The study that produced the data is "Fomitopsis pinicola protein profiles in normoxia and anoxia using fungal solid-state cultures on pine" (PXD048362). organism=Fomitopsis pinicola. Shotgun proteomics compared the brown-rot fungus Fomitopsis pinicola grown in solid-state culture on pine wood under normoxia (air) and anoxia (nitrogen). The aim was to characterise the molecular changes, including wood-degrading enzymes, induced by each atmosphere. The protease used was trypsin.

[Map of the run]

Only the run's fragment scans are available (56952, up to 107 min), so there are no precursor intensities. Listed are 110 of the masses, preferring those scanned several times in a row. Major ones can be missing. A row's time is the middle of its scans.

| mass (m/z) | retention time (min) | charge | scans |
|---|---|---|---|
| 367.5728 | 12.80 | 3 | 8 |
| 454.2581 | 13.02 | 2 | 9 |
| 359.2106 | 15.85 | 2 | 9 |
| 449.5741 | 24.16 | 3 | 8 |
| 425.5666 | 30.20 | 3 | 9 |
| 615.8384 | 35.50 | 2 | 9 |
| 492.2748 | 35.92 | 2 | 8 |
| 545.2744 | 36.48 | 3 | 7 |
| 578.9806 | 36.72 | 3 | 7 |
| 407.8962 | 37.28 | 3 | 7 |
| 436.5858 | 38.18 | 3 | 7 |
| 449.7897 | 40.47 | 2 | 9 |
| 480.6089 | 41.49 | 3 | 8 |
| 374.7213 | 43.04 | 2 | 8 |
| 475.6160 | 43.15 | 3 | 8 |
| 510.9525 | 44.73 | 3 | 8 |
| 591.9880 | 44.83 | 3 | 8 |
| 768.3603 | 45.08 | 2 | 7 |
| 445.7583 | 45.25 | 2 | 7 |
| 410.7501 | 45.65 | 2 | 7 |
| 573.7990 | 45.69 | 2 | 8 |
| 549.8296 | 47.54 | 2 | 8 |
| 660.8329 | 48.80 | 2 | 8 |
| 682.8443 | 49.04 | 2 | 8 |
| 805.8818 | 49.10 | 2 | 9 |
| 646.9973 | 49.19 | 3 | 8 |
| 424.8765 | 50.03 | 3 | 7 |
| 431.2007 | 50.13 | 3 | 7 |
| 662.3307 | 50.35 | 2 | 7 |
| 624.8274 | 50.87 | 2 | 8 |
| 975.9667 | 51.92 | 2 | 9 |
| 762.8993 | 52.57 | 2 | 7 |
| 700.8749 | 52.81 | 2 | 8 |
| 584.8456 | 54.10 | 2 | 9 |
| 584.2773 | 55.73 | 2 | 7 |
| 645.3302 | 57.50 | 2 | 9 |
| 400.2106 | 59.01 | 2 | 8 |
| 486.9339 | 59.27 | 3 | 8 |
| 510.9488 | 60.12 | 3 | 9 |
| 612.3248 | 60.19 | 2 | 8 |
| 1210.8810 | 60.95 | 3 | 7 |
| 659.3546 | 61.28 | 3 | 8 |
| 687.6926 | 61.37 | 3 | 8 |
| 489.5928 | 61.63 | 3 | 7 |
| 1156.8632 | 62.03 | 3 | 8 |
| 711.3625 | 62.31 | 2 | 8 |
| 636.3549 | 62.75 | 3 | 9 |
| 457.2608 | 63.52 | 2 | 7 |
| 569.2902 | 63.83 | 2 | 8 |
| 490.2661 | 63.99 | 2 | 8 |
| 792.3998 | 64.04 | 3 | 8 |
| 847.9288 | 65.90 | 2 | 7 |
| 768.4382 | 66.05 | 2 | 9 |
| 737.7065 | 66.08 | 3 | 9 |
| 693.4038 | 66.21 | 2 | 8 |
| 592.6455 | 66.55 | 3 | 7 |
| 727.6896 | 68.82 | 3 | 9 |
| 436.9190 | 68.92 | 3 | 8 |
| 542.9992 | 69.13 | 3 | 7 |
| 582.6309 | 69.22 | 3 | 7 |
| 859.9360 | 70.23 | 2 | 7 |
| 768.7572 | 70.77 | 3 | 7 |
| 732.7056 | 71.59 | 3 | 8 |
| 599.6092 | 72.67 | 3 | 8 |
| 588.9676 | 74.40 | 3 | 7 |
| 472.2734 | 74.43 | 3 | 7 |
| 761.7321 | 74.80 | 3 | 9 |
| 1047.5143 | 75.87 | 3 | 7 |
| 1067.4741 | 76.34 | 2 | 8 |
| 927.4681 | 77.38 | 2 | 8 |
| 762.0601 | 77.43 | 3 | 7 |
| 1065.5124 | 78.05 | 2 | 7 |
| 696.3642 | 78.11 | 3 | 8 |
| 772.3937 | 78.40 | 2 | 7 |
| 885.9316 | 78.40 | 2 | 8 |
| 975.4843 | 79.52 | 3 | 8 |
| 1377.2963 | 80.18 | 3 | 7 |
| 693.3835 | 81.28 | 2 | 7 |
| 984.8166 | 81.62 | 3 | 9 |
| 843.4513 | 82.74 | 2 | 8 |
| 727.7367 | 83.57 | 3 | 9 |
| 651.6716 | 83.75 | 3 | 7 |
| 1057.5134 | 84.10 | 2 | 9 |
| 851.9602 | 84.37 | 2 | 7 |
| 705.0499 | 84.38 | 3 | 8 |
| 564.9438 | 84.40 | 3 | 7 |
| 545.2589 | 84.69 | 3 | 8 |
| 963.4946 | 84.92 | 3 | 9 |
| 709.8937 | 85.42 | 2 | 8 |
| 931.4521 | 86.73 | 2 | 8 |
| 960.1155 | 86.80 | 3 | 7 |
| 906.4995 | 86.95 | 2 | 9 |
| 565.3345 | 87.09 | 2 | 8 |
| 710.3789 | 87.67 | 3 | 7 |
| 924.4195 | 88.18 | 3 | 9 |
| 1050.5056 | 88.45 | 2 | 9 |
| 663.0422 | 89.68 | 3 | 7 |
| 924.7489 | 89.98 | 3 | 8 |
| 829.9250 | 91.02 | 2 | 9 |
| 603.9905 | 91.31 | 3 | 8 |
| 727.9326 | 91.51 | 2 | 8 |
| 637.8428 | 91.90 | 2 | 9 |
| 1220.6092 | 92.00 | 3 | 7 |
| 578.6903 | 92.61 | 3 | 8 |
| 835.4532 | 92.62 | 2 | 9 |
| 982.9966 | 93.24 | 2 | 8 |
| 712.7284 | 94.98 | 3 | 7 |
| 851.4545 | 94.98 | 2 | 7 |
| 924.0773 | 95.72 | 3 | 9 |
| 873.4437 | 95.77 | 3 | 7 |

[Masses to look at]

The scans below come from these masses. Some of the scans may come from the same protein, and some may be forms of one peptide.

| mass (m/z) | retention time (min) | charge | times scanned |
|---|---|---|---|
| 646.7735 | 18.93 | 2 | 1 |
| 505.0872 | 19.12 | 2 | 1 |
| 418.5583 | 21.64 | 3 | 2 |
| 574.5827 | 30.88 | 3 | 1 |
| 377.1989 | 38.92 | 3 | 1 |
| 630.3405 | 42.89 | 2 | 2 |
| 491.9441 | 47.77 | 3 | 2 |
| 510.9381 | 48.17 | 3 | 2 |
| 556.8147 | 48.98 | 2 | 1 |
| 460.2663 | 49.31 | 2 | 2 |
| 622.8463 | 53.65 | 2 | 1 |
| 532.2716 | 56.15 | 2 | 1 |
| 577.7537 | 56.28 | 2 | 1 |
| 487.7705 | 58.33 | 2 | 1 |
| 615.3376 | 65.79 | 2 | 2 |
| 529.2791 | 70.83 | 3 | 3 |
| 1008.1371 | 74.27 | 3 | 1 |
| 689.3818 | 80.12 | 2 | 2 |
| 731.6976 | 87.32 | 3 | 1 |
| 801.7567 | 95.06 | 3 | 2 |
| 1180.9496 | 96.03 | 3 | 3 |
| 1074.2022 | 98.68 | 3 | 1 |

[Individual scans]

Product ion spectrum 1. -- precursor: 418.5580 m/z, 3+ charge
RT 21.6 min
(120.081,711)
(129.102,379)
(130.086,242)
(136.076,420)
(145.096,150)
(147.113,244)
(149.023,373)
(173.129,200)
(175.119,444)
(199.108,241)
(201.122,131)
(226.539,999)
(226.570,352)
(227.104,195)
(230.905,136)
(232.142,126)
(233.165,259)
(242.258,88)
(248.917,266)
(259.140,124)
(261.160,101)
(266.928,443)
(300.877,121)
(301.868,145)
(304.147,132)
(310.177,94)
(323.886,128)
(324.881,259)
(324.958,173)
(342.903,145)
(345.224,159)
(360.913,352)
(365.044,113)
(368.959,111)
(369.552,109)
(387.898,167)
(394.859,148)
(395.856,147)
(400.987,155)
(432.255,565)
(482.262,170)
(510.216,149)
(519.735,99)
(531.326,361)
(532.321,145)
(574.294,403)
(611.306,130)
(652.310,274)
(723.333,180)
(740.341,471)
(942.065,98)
Assignment: SLHENAAVSIGR
Posterior probability: 0.99
Alternatives: none
Peak labels:
  432.255 y4
  175.119 y1
  531.326 y5
  652.310 b6
  173.129 a2
  723.333 b7
  345.224 y3
  201.122 b2
  232.142 y2

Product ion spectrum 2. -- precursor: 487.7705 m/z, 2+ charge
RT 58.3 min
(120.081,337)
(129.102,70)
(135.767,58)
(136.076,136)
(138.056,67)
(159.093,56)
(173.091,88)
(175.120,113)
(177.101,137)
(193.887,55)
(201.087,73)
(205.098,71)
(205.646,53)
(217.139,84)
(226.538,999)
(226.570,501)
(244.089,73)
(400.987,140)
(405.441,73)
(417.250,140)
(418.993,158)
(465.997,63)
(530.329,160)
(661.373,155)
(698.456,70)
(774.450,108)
Assignment: EALMILER
Posterior probability: 0.99
Alternatives: none
Peak labels:
  530.329 y4
  661.373 y5
  417.250 y3
  175.120 y1
  774.450 y6
  173.091 a2
  201.087 b2

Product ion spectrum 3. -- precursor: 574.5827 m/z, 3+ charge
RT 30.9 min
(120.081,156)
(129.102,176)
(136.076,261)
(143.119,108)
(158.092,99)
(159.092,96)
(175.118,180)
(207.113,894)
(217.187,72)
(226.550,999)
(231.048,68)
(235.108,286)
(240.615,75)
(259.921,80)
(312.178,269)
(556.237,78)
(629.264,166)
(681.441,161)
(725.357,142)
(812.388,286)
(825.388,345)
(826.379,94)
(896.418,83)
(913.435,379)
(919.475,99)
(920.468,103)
Assignment: YASWC[+57.0215]TQPVSDDHR
Posterior probability: 0.90
Alternatives: none
Peak labels:
  207.113 a2
  825.388 y7
  235.108 b2
  312.178 y2
  136.076 imm Y
  175.118 y1
  629.264 y5
  158.092 y1-NH3
  159.092 imm W

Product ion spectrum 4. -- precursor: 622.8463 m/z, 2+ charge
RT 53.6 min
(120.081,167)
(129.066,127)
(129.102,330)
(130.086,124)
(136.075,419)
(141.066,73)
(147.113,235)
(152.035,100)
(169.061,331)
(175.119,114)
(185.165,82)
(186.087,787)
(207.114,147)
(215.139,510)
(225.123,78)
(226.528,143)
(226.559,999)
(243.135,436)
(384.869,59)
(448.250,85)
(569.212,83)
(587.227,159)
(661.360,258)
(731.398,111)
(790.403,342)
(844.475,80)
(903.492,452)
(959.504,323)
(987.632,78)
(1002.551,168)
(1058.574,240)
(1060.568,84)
Assignment: ELVLENVSSVR
Posterior probability: 0.99
Alternatives: none
Peak labels:
  215.139 a2
  903.492 y8
  243.135 b2
  790.403 y7
  661.360 y6
  1002.551 y9
  175.119 y1
  448.250 y4
  225.123 b2-H2O

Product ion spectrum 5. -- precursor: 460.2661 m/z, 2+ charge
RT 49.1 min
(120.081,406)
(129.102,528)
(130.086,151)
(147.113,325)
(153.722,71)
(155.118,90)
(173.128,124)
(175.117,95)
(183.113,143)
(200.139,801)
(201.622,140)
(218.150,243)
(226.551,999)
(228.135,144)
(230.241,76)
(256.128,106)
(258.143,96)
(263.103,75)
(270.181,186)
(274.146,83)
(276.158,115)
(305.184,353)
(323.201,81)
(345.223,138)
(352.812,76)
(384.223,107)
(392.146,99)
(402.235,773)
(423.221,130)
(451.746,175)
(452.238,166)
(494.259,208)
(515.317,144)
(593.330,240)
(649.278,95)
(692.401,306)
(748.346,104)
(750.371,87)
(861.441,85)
Assignment: NLVVAFEK
Posterior probability: 0.99
Alternatives: none
Peak labels:
  200.139 a2
  129.102 y1-H2O
  120.081 imm F
  147.113 y1
  692.401 y6
  593.330 y5
  494.259 y4
  270.181 internal-VVA
  130.086 y1-NH3
  228.135 b2
  423.221 y3
  276.158 y2
  258.143 y2-H2O
Looks chimeric with: VKDFEEILPSAK (3+, m/z 459.25): y2 218.150, y3 305.184, y4 402.235, y5 515.317, b7 861.441

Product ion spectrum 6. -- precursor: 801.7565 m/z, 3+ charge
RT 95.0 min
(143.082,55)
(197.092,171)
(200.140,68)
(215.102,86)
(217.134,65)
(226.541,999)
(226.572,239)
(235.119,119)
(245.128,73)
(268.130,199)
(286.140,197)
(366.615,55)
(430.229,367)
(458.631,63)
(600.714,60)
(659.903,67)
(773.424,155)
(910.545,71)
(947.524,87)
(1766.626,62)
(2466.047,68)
Assignment: [+42.0106]-ATAANSVPHPTLISIDPFVPADK
Posterior probability: 0.60
Alternatives: none
Peak labels:
  430.229 y4
  268.130 b3-H2O
  286.140 b3
  197.092 b2-H2O
  773.424 y7
  215.102 b2

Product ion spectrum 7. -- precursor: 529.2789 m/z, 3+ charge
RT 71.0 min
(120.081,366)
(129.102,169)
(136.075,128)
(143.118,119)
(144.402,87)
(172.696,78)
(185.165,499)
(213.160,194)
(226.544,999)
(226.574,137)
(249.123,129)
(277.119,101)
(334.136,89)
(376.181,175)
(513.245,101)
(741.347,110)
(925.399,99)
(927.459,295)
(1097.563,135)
Assignment: LVFEGISVDLHGDGK
Posterior probability: 0.90
Alternatives: none
Peak labels:
  185.165 a2
  120.081 imm F
  927.459 y9
  213.160 b2
  376.181 y4
  129.102 y1-H2O
  1097.563 y11
  249.123 internal-FE-CO
  741.347 y7
  277.119 internal-FE
  513.245 y5

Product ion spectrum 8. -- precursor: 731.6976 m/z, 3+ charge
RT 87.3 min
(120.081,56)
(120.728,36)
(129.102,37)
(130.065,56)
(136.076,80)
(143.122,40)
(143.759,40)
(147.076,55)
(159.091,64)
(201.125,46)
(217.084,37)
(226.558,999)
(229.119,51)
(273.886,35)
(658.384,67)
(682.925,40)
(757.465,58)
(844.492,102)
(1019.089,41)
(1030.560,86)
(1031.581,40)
Assignment: VEFVSAC[+57.0215]NNAAWSVGEIALR
Posterior probability: 0.90
Alternatives: none
Peak labels:
  844.492 y8
  1030.560 y9
  658.384 y6
  159.091 imm W
  757.465 y7
  120.081 imm F
  229.119 b2
  201.125 a2

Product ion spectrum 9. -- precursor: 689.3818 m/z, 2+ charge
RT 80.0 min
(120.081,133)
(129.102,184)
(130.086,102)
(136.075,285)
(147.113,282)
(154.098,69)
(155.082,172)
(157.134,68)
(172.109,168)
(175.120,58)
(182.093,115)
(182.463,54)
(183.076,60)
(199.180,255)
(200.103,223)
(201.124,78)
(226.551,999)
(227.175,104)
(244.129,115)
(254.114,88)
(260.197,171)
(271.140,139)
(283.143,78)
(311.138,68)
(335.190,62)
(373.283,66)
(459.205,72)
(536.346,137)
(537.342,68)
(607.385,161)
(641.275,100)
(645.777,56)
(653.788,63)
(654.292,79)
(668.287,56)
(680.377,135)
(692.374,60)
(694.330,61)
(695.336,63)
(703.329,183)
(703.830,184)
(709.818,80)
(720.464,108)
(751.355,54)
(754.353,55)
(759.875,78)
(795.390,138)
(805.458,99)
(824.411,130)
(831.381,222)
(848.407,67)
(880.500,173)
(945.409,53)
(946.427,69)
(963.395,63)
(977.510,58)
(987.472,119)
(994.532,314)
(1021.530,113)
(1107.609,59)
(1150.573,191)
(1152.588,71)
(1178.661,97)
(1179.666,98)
Assignment: QAALNC[+57.0215]IAYLLK
Posterior probability: 0.99
Alternatives: none
Peak labels:
  994.532 y8
  136.075 imm Y
  147.113 y1
  199.180 internal-LL-CO
  200.103 b2
  129.102 y1-H2O
  880.500 y7
  260.197 y2
  172.109 a2
  607.385 y5
  271.140 b3
  536.346 y4
  680.377 parent-H2O²⁺
  824.411 b8-H2O
  987.472 b9-H2O
  182.093 b2-H2O
  720.464 y6
  227.175 internal-LL
  130.086 y1-NH3
  641.275 b6-NH3
  1179.666 y10 13C
  1178.661 y10
  254.114 b3-NH3
  459.205 internal-ALNC[+57.0215]
  373.283 y3
  183.076 b2-NH3
  1107.609 y9
  977.510 y8-NH3
  754.353 b7-NH3

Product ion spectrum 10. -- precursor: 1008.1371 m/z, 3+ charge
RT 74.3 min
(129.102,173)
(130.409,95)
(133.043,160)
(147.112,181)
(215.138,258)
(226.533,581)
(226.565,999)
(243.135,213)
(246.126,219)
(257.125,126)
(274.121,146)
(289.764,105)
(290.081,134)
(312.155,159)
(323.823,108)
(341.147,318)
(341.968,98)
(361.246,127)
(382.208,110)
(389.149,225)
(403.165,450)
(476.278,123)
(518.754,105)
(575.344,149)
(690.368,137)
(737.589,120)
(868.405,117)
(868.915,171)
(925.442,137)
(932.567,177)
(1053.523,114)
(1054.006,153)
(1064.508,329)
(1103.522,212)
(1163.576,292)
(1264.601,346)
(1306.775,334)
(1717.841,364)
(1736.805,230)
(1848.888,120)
Assignment: LEC[+57.0215]IDWTGAQIGNNDSSDDIKDVDLTK
Posterior probability: 0.90
Alternatives: none
Peak labels:
  403.165 b3
  215.138 a2
  389.149 internal-C[+57.0215]ID
  243.135 b2
  1103.522 y21²⁺
  147.112 y1
  129.102 y1-H2O
  133.043 imm C(cam)
  575.344 y5
  690.368 y6
  361.246 y3
  257.125 internal-GAQ
  476.278 y4
  1848.888 y17
  868.405 y16²⁺

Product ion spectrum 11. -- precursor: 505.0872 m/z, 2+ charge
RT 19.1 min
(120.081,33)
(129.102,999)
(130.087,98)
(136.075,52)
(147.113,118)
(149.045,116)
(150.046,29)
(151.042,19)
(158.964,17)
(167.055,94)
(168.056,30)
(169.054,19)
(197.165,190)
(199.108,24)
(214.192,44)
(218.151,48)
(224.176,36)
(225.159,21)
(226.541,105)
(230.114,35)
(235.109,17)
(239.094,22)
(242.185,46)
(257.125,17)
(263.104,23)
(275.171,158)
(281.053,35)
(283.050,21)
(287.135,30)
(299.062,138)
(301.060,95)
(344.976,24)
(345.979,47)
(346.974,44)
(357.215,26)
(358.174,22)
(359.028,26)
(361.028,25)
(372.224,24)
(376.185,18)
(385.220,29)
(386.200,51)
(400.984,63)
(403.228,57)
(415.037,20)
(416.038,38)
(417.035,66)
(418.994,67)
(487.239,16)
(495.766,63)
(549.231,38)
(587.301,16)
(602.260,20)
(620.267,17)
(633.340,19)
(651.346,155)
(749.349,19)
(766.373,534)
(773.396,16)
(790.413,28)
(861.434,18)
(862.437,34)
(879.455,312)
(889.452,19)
Assignment: unknown
Several fragments fit a peptide of similar m/z: KIDFTQGAK (2+, m/z 504.28): y1 147.113, y2 218.151, b2 242.185, y3 275.171, b3 357.215, y4 403.228, y6 651.346, y7 766.373, b7 790.413, y8 879.455

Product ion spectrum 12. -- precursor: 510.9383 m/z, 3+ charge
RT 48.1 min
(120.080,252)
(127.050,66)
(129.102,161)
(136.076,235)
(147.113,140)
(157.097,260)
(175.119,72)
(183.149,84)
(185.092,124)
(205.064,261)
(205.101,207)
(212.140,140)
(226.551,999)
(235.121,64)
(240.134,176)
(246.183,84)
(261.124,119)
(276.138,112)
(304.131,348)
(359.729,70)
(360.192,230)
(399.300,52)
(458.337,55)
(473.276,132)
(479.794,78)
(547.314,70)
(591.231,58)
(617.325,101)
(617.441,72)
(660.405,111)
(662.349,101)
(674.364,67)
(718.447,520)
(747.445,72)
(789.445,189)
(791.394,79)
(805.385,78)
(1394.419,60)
Assignment: SPILDTLEETKER
Posterior probability: 0.65
Alternatives: SPLLDTLEETKER, probability 0.25
I/L variants: identical fragment masses.
Peak labels (first sequence):
  157.097 a2
  185.092 b2
  617.325 y10²⁺
  662.349 y5
  791.394 y6
  175.119 y1

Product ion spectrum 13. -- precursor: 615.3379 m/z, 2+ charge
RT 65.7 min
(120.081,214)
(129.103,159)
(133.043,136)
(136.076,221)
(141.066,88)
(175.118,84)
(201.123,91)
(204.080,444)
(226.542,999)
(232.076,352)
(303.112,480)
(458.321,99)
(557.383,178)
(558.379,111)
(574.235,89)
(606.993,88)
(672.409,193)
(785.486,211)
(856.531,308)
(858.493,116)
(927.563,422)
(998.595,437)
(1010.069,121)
Assignment: C[+57.0215]AAAALDVLAVR
Posterior probability: 0.99
Alternatives: none
Peak labels:
  303.112 b3
  204.080 a2
  998.595 y10
  927.563 y9
  232.076 b2
  856.531 y8
  785.486 y7
  672.409 y6
  557.383 y5
  133.043 a1
  175.118 y1

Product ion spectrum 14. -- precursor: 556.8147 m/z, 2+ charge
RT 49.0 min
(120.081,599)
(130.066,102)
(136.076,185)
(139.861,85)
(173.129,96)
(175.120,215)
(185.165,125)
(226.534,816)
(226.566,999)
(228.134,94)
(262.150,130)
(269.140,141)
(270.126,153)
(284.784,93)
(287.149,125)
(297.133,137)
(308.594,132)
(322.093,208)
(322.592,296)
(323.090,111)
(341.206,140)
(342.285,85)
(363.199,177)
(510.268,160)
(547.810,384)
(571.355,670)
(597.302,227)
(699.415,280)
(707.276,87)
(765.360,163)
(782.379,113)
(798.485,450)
Assignment: QWVQPLVSR
Posterior probability: 0.99
Alternatives: none
Peak labels:
  571.355 y5
  798.485 y7
  547.810 parent-H2O²⁺
  699.415 y6
  175.120 y1
  341.206 y6-H2O²⁺
  297.133 b2-H2O
  262.150 y2
  287.149 a2

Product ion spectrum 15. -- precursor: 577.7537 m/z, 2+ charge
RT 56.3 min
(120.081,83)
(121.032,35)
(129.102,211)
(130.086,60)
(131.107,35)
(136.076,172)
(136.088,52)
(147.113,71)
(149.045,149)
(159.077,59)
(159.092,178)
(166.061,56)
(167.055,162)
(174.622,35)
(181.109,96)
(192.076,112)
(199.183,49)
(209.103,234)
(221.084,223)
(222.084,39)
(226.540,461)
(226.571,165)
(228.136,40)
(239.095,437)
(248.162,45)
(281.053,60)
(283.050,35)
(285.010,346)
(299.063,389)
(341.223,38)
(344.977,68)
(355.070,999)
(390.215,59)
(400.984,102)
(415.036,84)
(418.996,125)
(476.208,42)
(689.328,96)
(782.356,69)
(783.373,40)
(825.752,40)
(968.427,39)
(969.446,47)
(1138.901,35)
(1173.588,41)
Assignment: ADWEEEFTK
Posterior probability: 0.90
Alternatives: none
Peak labels:
  129.102 y1-H2O
  159.092 imm W
  120.081 imm F
  147.113 y1
  782.356 y6
  130.086 y1-NH3
  159.077 a2
  248.162 y2
  476.208 y7-NH3²⁺
  968.427 y7

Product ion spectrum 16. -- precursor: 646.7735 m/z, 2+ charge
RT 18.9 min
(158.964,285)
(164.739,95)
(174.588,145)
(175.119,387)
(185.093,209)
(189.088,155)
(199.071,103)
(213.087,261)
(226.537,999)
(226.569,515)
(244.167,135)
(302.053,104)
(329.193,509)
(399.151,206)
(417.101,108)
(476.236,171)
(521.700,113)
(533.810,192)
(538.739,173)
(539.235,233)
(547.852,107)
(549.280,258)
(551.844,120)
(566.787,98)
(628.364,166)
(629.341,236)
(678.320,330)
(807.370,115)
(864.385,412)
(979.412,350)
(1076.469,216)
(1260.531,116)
Assignment: ESPDGEEGYPGR
Posterior probability: 0.99
Alternatives: none
Peak labels:
  329.193 y3
  864.385 y8
  175.119 y1
  979.412 y9
  678.320 y6
  549.280 y5
  1076.469 y10
  399.151 internal-PDGE
  538.739 y10²⁺
  189.088 a2
  807.370 y7
  199.071 b2-H2O

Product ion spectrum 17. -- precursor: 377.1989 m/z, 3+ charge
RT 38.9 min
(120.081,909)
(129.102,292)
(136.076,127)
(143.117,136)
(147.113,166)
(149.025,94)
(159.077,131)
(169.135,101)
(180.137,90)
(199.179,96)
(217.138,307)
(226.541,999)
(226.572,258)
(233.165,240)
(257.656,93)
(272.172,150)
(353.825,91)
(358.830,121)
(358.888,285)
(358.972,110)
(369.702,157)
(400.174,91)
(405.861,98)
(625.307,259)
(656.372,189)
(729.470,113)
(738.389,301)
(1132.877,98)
Assignment: FLMLSEHPR
Posterior probability: 0.90
Alternatives: none
Peak labels:
  120.081 imm F
  738.389 y6
  625.307 y5
  233.165 a2
  369.702 y6²⁺
  272.172 y2

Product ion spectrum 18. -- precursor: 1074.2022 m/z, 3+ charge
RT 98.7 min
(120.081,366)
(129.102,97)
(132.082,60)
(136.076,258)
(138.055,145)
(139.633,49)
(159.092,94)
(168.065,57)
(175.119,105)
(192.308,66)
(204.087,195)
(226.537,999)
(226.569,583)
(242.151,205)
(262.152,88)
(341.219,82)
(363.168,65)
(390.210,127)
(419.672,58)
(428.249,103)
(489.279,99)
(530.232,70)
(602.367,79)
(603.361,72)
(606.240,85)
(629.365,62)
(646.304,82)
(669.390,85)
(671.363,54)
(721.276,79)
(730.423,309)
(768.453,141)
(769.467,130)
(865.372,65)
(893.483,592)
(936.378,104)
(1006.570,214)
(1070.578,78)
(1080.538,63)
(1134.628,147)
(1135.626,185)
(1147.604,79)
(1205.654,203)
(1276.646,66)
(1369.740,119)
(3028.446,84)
Assignment: IQVSQLVSQ[+0.9840]DPYTEDFYAQIYGALVQSR picked at isotope +1
Posterior probability: 0.75
Alternatives: IQVSQLVSQDPYTEDFYAQIYGALVQSR picked at isotope +2, probability 0.15
The 1 Da shift has two readings: isotope or deamidation.
Peak labels (first sequence):
  893.483 y8
  120.081 imm F
  730.423 y7
  136.076 imm Y
  1006.570 y9
  242.151 b2
  1205.654 y11
  1135.626 y10 13C
  1134.628 y10
  768.453 b7
  390.210 y3
  175.119 y1
  428.249 b4
  489.279 y4
  262.152 y2
  606.240 internal-PYTED
  669.390 b6
  3028.446 b27-NH3
  341.219 b3
  602.367 y5
  363.168 internal-YAQ

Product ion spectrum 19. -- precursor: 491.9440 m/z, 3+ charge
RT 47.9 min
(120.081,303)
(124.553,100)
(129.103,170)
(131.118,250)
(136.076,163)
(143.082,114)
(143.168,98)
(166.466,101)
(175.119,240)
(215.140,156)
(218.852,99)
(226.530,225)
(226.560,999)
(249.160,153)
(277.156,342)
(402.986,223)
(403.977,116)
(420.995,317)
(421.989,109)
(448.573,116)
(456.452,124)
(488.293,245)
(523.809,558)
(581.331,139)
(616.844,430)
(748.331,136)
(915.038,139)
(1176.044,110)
Assignment: LQADAPTSVIFRR
Posterior probability: 0.90
Alternatives: none
Peak labels:
  523.809 y9²⁺
  616.844 y11²⁺
  120.081 imm F
  488.293 y8²⁺
  175.119 y1
  581.331 y10²⁺

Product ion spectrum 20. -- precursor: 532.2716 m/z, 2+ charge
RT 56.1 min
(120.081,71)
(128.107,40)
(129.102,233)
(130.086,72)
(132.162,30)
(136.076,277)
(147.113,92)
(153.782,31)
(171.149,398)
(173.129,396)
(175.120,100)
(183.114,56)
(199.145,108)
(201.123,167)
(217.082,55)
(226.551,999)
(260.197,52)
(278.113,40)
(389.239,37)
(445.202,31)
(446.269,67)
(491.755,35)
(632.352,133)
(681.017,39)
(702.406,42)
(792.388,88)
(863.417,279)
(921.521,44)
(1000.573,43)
Assignment: SIAC[+57.0215]WTLGR
Posterior probability: 0.99
Alternatives: none
Peak labels:
  173.129 a2
  863.417 y7
  201.123 b2
  632.352 y5
  175.120 y1
  792.388 y6
  446.269 y4
  183.114 b2-H2O

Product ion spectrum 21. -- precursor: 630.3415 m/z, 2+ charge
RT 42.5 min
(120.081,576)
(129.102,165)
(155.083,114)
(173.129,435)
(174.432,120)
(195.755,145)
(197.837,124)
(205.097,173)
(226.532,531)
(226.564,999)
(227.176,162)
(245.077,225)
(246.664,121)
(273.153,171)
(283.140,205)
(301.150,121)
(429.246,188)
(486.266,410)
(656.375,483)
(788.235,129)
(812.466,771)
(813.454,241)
Assignment: FGSGVGVGLGPGQK
Posterior probability: 0.90
Alternatives: none
Peak labels:
  812.466 y9
  120.081 imm F
  656.375 y7
  486.266 y5
  283.140 internal-PGQ
  429.246 y4
  205.097 b2
  129.102 y1-H2O
  301.150 internal-GSGV

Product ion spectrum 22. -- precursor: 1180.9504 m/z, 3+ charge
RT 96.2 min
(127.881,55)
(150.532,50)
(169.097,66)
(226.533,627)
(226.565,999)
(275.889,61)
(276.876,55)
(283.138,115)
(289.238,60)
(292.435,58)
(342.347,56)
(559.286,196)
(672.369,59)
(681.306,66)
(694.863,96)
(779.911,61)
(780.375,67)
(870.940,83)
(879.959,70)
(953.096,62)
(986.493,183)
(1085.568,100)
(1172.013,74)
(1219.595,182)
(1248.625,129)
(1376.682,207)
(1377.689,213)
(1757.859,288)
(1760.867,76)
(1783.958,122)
Assignment: ETALVDEHPGAVPAVALLPNAVGAYVGQELPESAR
Posterior probability: 0.60
Alternatives: none
Peak labels:
  1757.859 y17
  1377.689 y13 13C
  1376.682 y13
  559.286 y5
  986.493 y9
  1219.595 b12
  1248.625 y11
  1783.958 b18
  1085.568 y10
  870.940 y17-NH3²⁺
  672.369 y6

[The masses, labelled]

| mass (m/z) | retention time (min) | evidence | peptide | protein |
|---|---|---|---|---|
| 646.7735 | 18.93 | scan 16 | ESPDGEEGYPGR | Galactose mutarotase-like protein (S8ER19) |
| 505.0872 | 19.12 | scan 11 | unlabelled | - |
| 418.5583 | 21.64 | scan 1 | SLHENAAVSIGR | Importin N-terminal domain-containing protein (S8E6X2) |
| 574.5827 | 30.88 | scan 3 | YASWC[+57.0215]TQPVSDDHR | Importin N-terminal domain-containing protein (S8E6X2) |
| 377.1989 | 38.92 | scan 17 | FLMLSEHPR | Importin N-terminal domain-containing protein (S8E6X2) |
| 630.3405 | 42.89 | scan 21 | FGSGVGVGLGPGQK | mRNA decay factor PAT1 domain-containing protein (S8E7U4) |
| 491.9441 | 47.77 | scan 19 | LQADAPTSVIFRR | Galactose mutarotase-like protein (S8ER19) |
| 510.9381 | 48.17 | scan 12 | SPILDTLEETKER (I or L uncertain) | mRNA decay factor PAT1 domain-containing protein (S8E7U4) |
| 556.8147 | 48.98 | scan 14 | QWVQPLVSR | Importin N-terminal domain-containing protein (S8E6X2) |
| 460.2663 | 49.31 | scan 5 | NLVVAFEK | Importin N-terminal domain-containing protein (S8E6X2) |
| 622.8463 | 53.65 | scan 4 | ELVLENVSSVR | mRNA decay factor PAT1 domain-containing protein (S8E7U4) |
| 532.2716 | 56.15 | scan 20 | SIAC[+57.0215]WTLGR | Importin N-terminal domain-containing protein (S8E6X2) |
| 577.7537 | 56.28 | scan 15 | ADWEEEFTK | COX15-CtaA-domain-containing protein (S8DRI2) |
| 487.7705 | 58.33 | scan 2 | EALMILER | mRNA decay factor PAT1 domain-containing protein (S8E7U4) |
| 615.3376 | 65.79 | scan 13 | C[+57.0215]AAAALDVLAVR | Importin N-terminal domain-containing protein (S8E6X2) |
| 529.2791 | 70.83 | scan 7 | LVFEGISVDLHGDGK | Formamidase (S8EV26) |
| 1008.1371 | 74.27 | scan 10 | LEC[+57.0215]IDWTGAQIGNNDSSDDIKDVDLTK | Formamidase (S8EV26) |
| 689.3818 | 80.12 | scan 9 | QAALNC[+57.0215]IAYLLK | Formamidase (S8EV26) |
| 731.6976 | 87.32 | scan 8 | VEFVSAC[+57.0215]NNAAWSVGEIALR | Importin N-terminal domain-containing protein (S8E6X2) |
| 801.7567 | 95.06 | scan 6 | [+42.0106]-ATAANSVPHPTLISIDPFVPADK (uncertain) | Formamidase (S8EV26), if the peptide is right |
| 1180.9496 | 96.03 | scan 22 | ETALVDEHPGAVPAVALLPNAVGAYVGQELPESAR (uncertain) | Formamidase (S8EV26), if the peptide is right |
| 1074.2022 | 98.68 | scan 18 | IQVSQLVSQ[+0.9840]DPYTEDFYAQIYGALVQSR picked at isotope +1 (uncertain) | mRNA decay factor PAT1 domain-containing protein (S8E7U4) |

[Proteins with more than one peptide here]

- Scans 1, 3, 5, 8, 13, 14, 17 and 20: 8 peptides of Importin N-terminal domain-containing protein (FOMPIDRAFT_1023791, S8E6X2, Fomitopsis schrenkii). These scans cover residues 179-187, 395-406, 473-495, 546-553, 745-764, 774-782 and 795-806 of its 918 residues.
- Scans 2, 4, 12, 18 and 21: 5 peptides of mRNA decay factor PAT1 domain-containing protein (FOMPIDRAFT_1162721, S8E7U4, Fomitopsis schrenkii). These scans cover residues 473-500, 513-526, 644-651, 753-765 and 928-938 of its 971 residues.
- Scans 7, 9 and 10: 3 peptides of Formamidase (FOMPIDRAFT_1063503, S8EV26, Fomitopsis schrenkii). These scans cover residues 50-76, 316-330 and 342-353 of its 421 residues. Scans 6 and 22 may belong here too.
- Scans 16 and 19: 2 peptides of Galactose mutarotase-like protein (FOMPIDRAFT_1155225, S8ER19, Fomitopsis schrenkii). These scans cover residues 138-162 of its 422 residues.